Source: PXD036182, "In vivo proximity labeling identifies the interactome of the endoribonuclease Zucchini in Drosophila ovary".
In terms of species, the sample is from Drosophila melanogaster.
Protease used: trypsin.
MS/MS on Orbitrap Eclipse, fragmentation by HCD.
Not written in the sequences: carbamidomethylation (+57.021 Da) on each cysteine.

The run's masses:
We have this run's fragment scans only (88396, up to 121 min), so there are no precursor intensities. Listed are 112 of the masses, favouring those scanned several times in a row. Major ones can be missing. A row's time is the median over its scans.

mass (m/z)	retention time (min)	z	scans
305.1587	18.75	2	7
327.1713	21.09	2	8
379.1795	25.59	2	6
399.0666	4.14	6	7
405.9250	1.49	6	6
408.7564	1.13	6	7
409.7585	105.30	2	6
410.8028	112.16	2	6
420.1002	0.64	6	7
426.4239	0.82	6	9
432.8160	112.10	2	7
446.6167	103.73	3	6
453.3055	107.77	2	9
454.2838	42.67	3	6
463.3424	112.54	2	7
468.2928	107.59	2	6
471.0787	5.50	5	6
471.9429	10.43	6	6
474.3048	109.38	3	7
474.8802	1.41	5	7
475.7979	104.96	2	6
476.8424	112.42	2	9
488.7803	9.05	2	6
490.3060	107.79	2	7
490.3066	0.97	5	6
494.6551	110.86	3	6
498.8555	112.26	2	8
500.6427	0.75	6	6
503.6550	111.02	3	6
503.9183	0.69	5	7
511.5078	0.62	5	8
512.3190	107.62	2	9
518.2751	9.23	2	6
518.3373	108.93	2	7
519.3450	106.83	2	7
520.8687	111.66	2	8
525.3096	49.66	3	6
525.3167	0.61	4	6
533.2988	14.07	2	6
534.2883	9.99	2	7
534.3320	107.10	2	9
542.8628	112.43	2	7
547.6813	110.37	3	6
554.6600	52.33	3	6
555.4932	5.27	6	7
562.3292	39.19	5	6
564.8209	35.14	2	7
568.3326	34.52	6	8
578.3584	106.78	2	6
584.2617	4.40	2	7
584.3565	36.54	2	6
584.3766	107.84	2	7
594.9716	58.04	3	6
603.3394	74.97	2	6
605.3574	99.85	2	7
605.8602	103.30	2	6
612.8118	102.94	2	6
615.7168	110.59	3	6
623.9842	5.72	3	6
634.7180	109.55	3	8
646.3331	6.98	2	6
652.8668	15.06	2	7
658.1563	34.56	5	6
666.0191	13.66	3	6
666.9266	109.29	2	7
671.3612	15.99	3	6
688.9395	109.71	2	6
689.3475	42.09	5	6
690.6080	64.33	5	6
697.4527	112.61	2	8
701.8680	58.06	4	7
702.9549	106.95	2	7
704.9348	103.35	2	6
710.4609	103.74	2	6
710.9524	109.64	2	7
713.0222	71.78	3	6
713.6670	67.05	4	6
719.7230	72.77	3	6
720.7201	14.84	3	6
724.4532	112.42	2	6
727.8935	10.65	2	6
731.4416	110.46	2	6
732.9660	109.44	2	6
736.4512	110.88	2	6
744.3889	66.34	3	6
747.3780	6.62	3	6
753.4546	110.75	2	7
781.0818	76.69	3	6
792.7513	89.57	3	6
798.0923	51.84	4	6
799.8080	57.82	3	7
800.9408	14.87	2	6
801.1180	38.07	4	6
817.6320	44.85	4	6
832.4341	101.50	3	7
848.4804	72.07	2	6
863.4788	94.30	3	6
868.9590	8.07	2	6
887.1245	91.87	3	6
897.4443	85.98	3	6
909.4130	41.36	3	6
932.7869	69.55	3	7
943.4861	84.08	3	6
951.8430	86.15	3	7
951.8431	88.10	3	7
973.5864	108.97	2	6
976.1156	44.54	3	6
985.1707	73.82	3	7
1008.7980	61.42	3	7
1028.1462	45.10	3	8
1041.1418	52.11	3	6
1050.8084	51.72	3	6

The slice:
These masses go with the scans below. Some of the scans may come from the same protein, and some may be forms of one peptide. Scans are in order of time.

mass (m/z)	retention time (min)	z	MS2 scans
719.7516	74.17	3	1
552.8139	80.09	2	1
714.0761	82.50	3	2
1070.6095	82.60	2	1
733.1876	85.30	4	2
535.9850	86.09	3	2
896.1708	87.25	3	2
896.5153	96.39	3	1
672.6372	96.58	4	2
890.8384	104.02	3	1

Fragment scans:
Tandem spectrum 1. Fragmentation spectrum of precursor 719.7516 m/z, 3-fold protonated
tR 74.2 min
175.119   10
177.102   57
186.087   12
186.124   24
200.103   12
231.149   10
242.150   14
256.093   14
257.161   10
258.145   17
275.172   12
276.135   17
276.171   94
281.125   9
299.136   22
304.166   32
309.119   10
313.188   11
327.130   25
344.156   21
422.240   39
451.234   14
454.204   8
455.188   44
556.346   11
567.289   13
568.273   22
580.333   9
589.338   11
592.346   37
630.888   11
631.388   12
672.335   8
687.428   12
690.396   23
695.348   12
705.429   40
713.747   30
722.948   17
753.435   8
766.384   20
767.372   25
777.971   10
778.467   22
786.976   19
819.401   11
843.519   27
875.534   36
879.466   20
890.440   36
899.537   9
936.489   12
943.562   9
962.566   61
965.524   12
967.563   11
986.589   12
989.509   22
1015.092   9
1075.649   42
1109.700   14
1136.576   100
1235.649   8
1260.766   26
Ranked matches:
1) QGSAQIQALGKLSGILGIFQK: very strong, 99%
Matched peaks:
mz,ion
186.087,b2
186.124,internal GK
200.103,internal AQ
242.150,internal QI
256.093,b3-NH3
257.161,y2-H2O
258.145,y2-NH3
275.172,y2
276.135,internal FQ
313.188,internal AQI
327.130,b4-NH3
344.156,b4
422.240,y3
454.204,b5-H2O
455.188,b5-NH3
567.289,b6-H2O
568.273,b6-NH3
589.338,b12-H2O 2+
592.346,y5
630.888,y12 2+
631.388,y12 2+ isotope
687.428,y13 2+
695.348,b7-H2O
705.429,y6
713.747,precursor-H2O 3+
722.948,y14 2+
766.384,b8-H2O
767.372,b8-NH3
777.971,y15-H2O 2+
778.467,y15-NH3 2+
786.976,y15 2+
843.519,y16 2+
875.534,y8
879.466,b9-H2O
936.489,b10-H2O
962.566,y9
986.589,y19 2+
1015.092,y20 2+
1075.649,y10
1260.766,y12

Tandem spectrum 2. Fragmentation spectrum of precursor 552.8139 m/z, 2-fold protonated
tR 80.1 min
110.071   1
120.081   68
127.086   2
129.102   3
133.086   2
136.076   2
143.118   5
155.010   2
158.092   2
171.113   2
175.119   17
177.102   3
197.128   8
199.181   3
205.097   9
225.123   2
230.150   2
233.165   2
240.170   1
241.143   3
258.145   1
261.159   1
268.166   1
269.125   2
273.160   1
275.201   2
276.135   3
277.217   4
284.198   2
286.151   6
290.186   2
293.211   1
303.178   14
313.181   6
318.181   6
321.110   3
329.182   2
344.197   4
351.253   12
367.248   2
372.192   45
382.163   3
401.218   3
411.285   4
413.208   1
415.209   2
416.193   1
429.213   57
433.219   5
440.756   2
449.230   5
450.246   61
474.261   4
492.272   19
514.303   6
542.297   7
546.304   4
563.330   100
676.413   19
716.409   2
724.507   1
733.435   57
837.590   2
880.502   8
Ranked matches:
1) [Gln->pyro-Glu]-QIFGLLFQR: very strong, 99%
Matched peaks:
mz,ion
120.081,F immonium
143.118,internal GL-CO
158.092,y1-NH3
171.113,internal GL
175.119,y1
177.102,internal FG-CO
197.128,a2
205.097,internal FG
225.123,b2
233.165,internal IF-CO
261.159,internal IF
276.135,internal FQ
284.198,internal GLL
286.151,y2-NH3
303.178,y2
318.181,internal IFG
344.197,a3
372.192,b3
401.218,a4
429.213,b4
433.219,y3-NH3
440.756,y7 2+
450.246,y3
514.303,a5
542.297,b5
546.304,y4-NH3
563.330,y4
676.413,y5
716.409,y6-NH3
733.435,y6
880.502,y7

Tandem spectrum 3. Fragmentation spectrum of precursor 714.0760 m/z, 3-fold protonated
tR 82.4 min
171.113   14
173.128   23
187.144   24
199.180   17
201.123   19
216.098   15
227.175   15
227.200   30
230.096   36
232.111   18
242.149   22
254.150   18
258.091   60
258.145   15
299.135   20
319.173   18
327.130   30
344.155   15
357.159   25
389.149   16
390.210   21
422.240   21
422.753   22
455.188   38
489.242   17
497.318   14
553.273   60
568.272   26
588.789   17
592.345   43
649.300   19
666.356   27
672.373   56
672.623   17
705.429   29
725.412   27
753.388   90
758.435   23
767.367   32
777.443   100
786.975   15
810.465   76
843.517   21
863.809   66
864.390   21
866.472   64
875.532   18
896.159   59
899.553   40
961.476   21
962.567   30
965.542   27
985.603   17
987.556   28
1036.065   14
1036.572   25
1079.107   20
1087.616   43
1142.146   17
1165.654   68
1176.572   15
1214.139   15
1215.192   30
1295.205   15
Relative to scan 1, this peptide measures about 17.03 Da lighter. Shared peaks include that scan's y3, y5, y6, y8, y9, y15 2+ and y16 2+. Shifted by that mass: scan 1's b4 to 327.130.
Ranked matches:
1) [Gln->pyro-Glu]-QGSAQIQALGKLSGILGIFQK: strong, 90%
Matched peaks:
mz,ion
258.145,y2-NH3
299.135,a4
327.130,b4
422.240,y3
455.188,b5
568.272,b6
592.345,y5
705.429,y6
767.367,b8
786.975,y15 2+
843.517,y16 2+
875.532,y8
962.567,y9

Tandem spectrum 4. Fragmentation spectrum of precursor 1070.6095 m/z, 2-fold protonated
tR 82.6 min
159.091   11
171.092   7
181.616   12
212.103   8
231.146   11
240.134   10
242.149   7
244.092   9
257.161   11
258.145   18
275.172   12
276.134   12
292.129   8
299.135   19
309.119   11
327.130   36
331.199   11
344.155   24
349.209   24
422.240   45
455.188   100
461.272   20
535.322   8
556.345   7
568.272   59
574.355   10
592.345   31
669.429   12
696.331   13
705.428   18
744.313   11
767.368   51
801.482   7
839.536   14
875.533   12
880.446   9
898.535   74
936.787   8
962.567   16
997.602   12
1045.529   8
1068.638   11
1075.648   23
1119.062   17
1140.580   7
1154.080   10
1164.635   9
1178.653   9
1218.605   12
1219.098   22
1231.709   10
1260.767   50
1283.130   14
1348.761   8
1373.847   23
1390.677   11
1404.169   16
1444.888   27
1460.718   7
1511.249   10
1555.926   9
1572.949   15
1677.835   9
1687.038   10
The same neutral mass as scan 3, in a different charge state and at about the same time. Shared peaks include that scan's b5, b6, b8, y3, y5, y6, y8 and y9.
Ranked matches:
1) [Gln->pyro-Glu]-QGSAQIQALGKLSGILGIFQK: very strong, 99%
Matched peaks:
mz,ion
242.149,internal QI
257.161,y2-H2O
258.145,y2-NH3
275.172,y2
276.134,internal FQ
299.135,a4
309.119,b4-H2O
327.130,b4
344.155,internal GSAQ
422.240,y3
455.188,b5
535.322,y4
568.272,b6
592.345,y5
696.331,b7
705.428,y6
767.368,b8
801.482,y7-NH3
875.533,y8
880.446,b9
898.535,y17-H2O 2+
962.567,y9
1075.648,y10
1178.653,b12
1260.767,y12
1373.847,y13
1444.888,y14
1555.926,y15-NH3
1572.949,y15

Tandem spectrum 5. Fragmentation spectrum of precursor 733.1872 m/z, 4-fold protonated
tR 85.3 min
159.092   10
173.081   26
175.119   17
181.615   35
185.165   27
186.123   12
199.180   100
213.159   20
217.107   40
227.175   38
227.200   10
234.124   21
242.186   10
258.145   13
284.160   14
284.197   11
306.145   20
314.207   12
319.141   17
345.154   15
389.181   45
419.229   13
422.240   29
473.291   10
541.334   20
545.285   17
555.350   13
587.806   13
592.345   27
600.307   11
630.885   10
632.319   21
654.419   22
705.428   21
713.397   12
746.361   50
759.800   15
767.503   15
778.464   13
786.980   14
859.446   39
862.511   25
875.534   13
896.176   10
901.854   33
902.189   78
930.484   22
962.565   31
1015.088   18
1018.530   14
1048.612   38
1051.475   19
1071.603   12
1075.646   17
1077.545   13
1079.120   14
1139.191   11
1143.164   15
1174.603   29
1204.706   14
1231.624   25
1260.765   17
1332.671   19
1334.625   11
Against scan 1, this peptide measures about 772.49 Da heavier. Shared peaks include that scan's y6, y8, y9, y10, y12, y12 2+, y15 2+ and y20 2+.
Ranked matches:
1) LISAFIKQGSAQIQALGKLSGILGIFQK: strong, 90%
Matched peaks:
mz,ion
199.180,a2
227.175,b2
258.145,y2-NH3
284.197,internal GIL
306.145,internal SAF
314.207,b3
419.229,internal ISAF
422.240,y3
592.345,y5
630.885,y12 2+
705.428,y6
778.464,y15-NH3 2+
786.980,y15 2+
875.534,y8
901.854,y26 3+
902.189,y26 3+ isotope
962.565,y9
1015.088,y20 2+
1075.646,y10
1079.120,y21 2+
1143.164,y22 2+
1260.765,y12

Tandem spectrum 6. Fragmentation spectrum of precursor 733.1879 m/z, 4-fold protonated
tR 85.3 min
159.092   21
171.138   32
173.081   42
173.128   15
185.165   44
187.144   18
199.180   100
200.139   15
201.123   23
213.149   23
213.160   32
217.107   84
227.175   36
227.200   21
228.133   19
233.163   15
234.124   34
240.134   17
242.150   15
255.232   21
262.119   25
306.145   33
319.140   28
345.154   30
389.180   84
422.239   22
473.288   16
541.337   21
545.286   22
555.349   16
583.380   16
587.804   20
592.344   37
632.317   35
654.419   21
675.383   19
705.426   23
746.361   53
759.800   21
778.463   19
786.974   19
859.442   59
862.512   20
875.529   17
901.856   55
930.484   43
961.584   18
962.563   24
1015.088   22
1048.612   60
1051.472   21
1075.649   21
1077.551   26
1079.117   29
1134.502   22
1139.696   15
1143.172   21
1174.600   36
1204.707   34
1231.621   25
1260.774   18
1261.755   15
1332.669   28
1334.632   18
The same precursor as scan 5 and at about the same time. Shared peaks include scan 5's y9, y10, y12, y15 2+, y20 2+, y21 2+, y22 2+ and y26 3+.
Ranked matches:
1) LISAFIKQGSAQIQALGKLSGILGIFQK: strong, 90%
Matched peaks:
mz,ion
199.180,a2
227.175,b2
242.150,internal ALG
306.145,internal SAF
422.239,y3
592.344,y5
705.426,y6
778.463,y15-NH3 2+
786.974,y15 2+
875.529,y8
901.856,y26 3+
962.563,y9
1015.088,y20 2+
1075.649,y10
1079.117,y21 2+
1143.172,y22 2+
1260.774,y12

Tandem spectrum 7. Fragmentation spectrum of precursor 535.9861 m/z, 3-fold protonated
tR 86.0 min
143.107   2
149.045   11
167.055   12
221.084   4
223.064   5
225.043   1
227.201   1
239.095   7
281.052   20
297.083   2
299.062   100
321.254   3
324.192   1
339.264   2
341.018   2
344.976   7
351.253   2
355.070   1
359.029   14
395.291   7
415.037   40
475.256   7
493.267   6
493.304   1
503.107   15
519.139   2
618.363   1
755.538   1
Ranked matches:
1) LSGILGIFQKMIASK: weak, 60%
Matched peaks:
mz,ion
618.363,y11 2+

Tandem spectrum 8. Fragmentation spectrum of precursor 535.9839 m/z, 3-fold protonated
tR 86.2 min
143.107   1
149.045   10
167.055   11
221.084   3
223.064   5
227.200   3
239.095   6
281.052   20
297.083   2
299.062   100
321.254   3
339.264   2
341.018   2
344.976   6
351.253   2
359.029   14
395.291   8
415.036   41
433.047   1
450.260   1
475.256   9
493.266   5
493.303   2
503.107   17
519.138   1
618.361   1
Ranked matches:
1) LSGILGIFQKMIASK: weak, 60%
Matched peaks:
mz,ion
618.361,y11 2+

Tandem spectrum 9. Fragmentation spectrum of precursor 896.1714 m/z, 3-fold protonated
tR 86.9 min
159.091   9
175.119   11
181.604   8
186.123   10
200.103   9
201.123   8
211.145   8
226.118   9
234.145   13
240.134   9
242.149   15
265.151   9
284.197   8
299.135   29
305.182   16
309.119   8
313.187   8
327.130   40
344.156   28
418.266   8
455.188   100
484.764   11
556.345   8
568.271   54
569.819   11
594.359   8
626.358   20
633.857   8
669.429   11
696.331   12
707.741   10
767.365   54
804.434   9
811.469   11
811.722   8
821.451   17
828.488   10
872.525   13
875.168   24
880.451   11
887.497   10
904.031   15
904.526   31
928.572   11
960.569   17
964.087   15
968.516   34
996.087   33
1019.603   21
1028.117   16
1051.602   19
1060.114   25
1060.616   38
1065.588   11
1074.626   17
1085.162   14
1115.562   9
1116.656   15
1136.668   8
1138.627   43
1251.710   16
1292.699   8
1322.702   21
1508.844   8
Against scan 3, this peptide measures about 546.29 Da heavier. Shared peaks include scan 3's b4, b5, b6 and b8. Moved by the same mass, divided by the ion's charge: that scan's y3 to 968.516 (y8 here), y5 to 1138.627 (y10 here), y6 to 1251.710 (y11 here), y9 to 1508.844 (y14 here), y15 2+ to 1060.114 (y20 2+ here).
Ranked matches:
1) [Gln->pyro-Glu]-QGSAQIQALGKLSGILGIFQKM[Oxidation]IASK: very strong, 99%
Matched peaks:
mz,ion
186.123,internal GK
200.103,internal AQ
201.123,y4-NH3 2+
234.145,y2
242.149,internal QI
284.197,internal GIL
299.135,a4
305.182,y3
309.119,b4-H2O
313.187,internal AQI
327.130,b4
344.156,internal GSAQ
418.266,y4
455.188,b5
484.764,y8 2+
568.271,b6
569.819,y10 2+
594.359,y11-CH4SO 2+
626.358,y11 2+
696.331,b7
767.365,b8
804.434,y7-NH3
811.469,y15 2+
821.451,y7
880.451,b9
904.031,y17 2+
904.526,y8-CH4SO
928.572,y18-CH4SO 2+
960.569,y18 2+
964.087,y19-CH4SO 2+
968.516,y8
996.087,y19 2+
1028.117,y20-CH4SO 2+
1051.602,y20-NH3 2+
1060.114,y20 2+
1060.616,y20 2+ isotope
1074.626,y10-CH4SO
1116.656,y21 2+
1138.627,y10
1251.710,y11
1322.702,b14
1508.844,y14

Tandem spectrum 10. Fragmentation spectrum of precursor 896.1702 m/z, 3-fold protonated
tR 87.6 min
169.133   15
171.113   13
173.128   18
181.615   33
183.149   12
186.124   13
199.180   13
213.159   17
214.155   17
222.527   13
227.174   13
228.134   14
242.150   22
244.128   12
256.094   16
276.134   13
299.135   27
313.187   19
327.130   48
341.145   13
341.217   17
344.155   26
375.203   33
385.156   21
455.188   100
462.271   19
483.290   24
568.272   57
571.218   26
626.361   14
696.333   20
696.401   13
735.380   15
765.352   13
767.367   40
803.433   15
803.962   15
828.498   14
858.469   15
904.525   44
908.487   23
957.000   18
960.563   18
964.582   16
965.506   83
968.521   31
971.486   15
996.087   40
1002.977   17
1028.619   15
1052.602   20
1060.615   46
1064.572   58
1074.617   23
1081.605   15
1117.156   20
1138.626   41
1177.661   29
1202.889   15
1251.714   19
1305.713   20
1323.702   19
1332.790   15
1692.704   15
Same precursor as scan 9. Recurring here: scan 9's b7, b8, y8, y10, y11, y11 2+, y18 2+ and y19 2+.
Ranked matches:
1) [Gln->pyro-Glu]-QGSAQIQALGKLSGILGIFQKM[Oxidation]IASK: strong, 90%
Matched peaks:
mz,ion
242.150,internal ALG
256.094,b3
299.135,a4
313.187,internal AQI
327.130,b4
341.217,internal GILG
344.155,internal GSAQ
455.188,b5
568.272,b6
626.361,y11 2+
696.333,b7
767.367,b8
904.525,y8-CH4SO
960.563,y18 2+
968.521,y8
996.087,y19 2+
1052.602,b21-H2O 2+
1064.572,y9-NH3
1081.605,y9
1138.626,y10
1251.714,y11
Likely also present: VFQLQLVGPFEFLAGK/2 at m/z 897.00, with b3 375.203, b7 828.498, y8 908.487, y9 965.506, y11 1177.661, y12 1305.713

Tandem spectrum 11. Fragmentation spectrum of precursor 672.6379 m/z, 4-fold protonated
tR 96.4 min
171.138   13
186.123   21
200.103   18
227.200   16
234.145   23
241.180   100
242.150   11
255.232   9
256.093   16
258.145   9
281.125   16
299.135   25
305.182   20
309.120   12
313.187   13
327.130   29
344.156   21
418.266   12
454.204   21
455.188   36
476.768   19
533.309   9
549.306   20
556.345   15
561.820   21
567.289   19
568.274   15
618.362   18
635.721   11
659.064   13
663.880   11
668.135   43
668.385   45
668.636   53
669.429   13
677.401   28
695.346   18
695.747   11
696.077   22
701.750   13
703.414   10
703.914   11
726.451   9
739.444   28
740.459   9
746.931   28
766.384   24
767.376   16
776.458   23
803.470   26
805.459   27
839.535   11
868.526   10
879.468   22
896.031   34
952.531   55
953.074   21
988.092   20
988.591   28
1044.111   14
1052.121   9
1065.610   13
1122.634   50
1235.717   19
Relative to scan 1, this peptide measures about 530.29 Da heavier. Shared peaks include that scan's b4. Moved by the same mass, divided by the ion's charge: that scan's y2 to 805.459 (y7 here), y3 to 952.531 (y8 here), y5 to 1122.634 (y10 here), y6 to 1235.717 (y11 here), y12 2+ to 896.031 (y17 2+ here).
Ranked matches:
1) QGSAQIQALGKLSGILGIFQKMIASK: very strong, 99%
Matched peaks:
mz,ion
186.123,internal GK
200.103,internal AQ
234.145,y2
242.150,internal QI
256.093,b3-NH3
258.145,internal LSG
305.182,y3
313.187,internal AQI
327.130,b4-NH3
344.156,b4
418.266,y4
454.204,b5-H2O
455.188,b5-NH3
476.768,y8 2+
533.309,y9 2+
549.306,y5
561.820,y10 2+
567.289,b6-H2O
568.274,b6-NH3
618.362,y11 2+
659.064,y19 3+
668.135,precursor-H2O 4+
668.385,precursor-NH3 4+
668.636,precursor-NH3 4+ isotope
677.401,y6
695.346,b7-H2O
701.750,y20 3+
703.414,y13 2+
703.914,y13 2+ isotope
739.444,y21 3+
746.931,y14 2+
766.384,b8-H2O
803.470,y15 2+
805.459,y7
879.468,b9-H2O
896.031,y17 2+
952.531,y8
988.092,y19 2+
988.591,y19 2+ isotope
1052.121,y20 2+
1065.610,y9
1122.634,y10
1235.717,y11

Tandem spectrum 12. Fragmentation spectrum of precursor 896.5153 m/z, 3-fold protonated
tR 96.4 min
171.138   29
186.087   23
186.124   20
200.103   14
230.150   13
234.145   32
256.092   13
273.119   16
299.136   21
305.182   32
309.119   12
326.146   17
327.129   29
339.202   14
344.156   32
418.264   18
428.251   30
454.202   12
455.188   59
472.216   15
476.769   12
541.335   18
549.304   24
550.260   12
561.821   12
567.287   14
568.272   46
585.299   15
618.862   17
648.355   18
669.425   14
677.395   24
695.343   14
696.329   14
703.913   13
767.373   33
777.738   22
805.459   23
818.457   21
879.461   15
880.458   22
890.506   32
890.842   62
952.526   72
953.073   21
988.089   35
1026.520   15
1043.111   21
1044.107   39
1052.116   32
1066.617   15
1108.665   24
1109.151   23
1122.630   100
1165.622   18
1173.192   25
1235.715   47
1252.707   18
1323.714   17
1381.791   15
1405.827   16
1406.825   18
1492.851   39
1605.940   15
The same neutral mass as scan 11, at another charge and at about the same time. Recurring here: scan 11's y7, y8, y8 2+, y10, y10 2+, y11, y19 2+ and y20 2+.
Ranked matches:
1) QGSAQIQALGKLSGILGIFQKMIASK: very strong, 99%
Matched peaks:
mz,ion
186.087,b2
186.124,internal GK
200.103,internal AQ
234.145,y2
256.092,b3-NH3
273.119,b3
305.182,y3
326.146,b4-H2O
327.129,b4-NH3
339.202,y6 2+
344.156,b4
418.264,y4
454.202,b5-H2O
455.188,b5-NH3
472.216,b5
476.769,y8 2+
549.304,y5
561.821,y10 2+
567.287,b6-H2O
568.272,b6-NH3
585.299,b6
677.395,y6
695.343,b7-H2O
696.329,b7-NH3
767.373,b8-NH3
805.459,y7
879.461,b9-H2O
880.458,b9-NH3
890.506,precursor-H2O 3+
890.842,precursor-NH3 3+
952.526,y8
988.089,y19 2+
1043.111,y20-H2O 2+
1052.116,y20 2+
1108.665,y21 2+
1122.630,y10
1235.715,y11
1405.827,y13
1406.825,y13 isotope
1492.851,y14
1605.940,y15

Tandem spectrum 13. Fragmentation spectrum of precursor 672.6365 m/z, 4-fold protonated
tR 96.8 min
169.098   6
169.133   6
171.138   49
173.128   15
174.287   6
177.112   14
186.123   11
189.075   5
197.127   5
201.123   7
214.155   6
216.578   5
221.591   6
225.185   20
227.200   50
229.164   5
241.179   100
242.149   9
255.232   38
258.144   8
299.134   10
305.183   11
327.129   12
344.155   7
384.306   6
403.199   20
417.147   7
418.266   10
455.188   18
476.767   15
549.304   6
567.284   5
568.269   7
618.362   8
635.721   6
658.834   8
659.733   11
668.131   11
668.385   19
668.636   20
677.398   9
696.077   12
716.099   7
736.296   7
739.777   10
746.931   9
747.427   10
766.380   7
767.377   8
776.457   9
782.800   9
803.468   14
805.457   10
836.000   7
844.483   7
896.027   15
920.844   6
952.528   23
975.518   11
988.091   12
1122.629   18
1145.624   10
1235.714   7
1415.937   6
The same precursor as scan 11 and at about the same time. Shared peaks include that scan's y8 2+, y10, y11, y11 2+, y14 2+, y15 2+, y17 2+ and y19 2+.
Ranked matches:
1) QGSAQIQALGKLSGILGIFQKMIASK: very strong, 99%
Matched peaks:
mz,ion
201.123,y4-NH3 2+
242.149,internal ALG
258.144,internal LSG
305.183,y3
327.129,b4-NH3
344.155,b4
403.199,internal MIAS
418.266,y4
455.188,b5-NH3
476.767,y8 2+
549.304,y5
567.284,b6-H2O
568.269,b6-NH3
618.362,y11 2+
668.131,precursor-H2O 4+
668.385,precursor-NH3 4+
668.636,precursor-NH3 4+ isotope
677.398,y6
746.931,y14 2+
747.427,y14 2+ isotope
766.380,b8-H2O
803.468,y15 2+
805.457,y7
896.027,y17 2+
952.528,y8
988.091,y19 2+
1122.629,y10
1235.714,y11

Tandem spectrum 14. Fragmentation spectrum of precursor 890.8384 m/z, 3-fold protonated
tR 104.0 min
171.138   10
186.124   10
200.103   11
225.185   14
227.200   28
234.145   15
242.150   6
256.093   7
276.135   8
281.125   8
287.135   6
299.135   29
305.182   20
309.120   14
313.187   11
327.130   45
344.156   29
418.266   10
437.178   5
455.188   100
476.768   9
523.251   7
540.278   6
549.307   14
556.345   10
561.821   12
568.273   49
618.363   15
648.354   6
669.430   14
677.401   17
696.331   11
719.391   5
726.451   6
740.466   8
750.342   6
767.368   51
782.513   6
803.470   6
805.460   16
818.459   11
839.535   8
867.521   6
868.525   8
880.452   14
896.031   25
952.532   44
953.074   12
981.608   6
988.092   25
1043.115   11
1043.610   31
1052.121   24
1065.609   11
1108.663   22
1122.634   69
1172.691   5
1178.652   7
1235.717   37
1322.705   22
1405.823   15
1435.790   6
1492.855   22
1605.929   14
Against scan 10, this peptide measures about 16.00 Da lighter. Recurring here: scan 10's b3, b4, b5, b6, b7 and b8. Moved by the same mass, divided by the ion's charge: that scan's y8 to 952.532, y9 to 1065.609, y10 to 1122.634, y11 to 1235.717, y11 2+ to 618.363.
Ranked matches:
1) [Gln->pyro-Glu]-QGSAQIQALGKLSGILGIFQKMIASK: very strong, 99%
Matched peaks:
mz,ion
186.124,internal GK
200.103,internal AQ
234.145,y2
242.150,internal QI
256.093,b3
276.135,internal FQ
287.135,internal SAQ
299.135,a4
305.182,y3
309.120,b4-H2O
313.187,internal AQI
327.130,b4
344.156,internal GSAQ
418.266,y4
437.178,b5-H2O
455.188,b5
476.768,y8 2+
540.278,a6
549.307,y5
561.821,y10 2+
568.273,b6
618.363,y11 2+
677.401,y6
696.331,b7
750.342,b8-NH3
767.368,b8
803.470,y15 2+
805.460,y7
867.521,y16 2+
880.452,b9
896.031,y17 2+
952.532,y8
988.092,y19 2+
1043.115,y20-H2O 2+
1043.610,y20-NH3 2+
1052.121,y20 2+
1065.609,y9
1108.663,y21 2+
1122.634,y10
1172.691,y22 2+
1178.652,b12
1235.717,y11
1322.705,b14
1405.823,y13
1435.790,b15
1492.855,y14
1605.929,y15

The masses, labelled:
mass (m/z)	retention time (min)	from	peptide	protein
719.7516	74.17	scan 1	QGSAQIQALGKLSGILGIFQK	Cse1
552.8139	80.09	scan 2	[Gln->pyro-Glu]-QIFGLLFQR	Cse1
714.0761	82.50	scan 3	[Gln->pyro-Glu]-QGSAQIQALGKLSGILGIFQK	Cse1
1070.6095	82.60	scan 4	[Gln->pyro-Glu]-QGSAQIQALGKLSGILGIFQK	Cse1
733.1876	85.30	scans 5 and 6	LISAFIKQGSAQIQALGKLSGILGIFQK	Cse1
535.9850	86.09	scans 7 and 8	LSGILGIFQKMIASK (uncertain)	Cse1, if the peptide is right
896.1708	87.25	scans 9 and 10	[Gln->pyro-Glu]-QGSAQIQALGKLSGILGIFQKM[Oxidation]IASK	Cse1
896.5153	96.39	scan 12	QGSAQIQALGKLSGILGIFQKMIASK	Cse1
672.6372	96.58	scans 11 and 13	QGSAQIQALGKLSGILGIFQKMIASK	Cse1
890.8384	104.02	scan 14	[Gln->pyro-Glu]-QGSAQIQALGKLSGILGIFQKMIASK	Cse1

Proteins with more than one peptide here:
- Scans 1, 2, 3, 4, 5, 6, 9, 10, 11, 12, 13 and 14: 4 peptides of Exportin-2 (Cse1, Q9XZU1). These scans cover residues 712-744 and 772-780 of its 975 residues. Scans 7 and 8 may belong here too.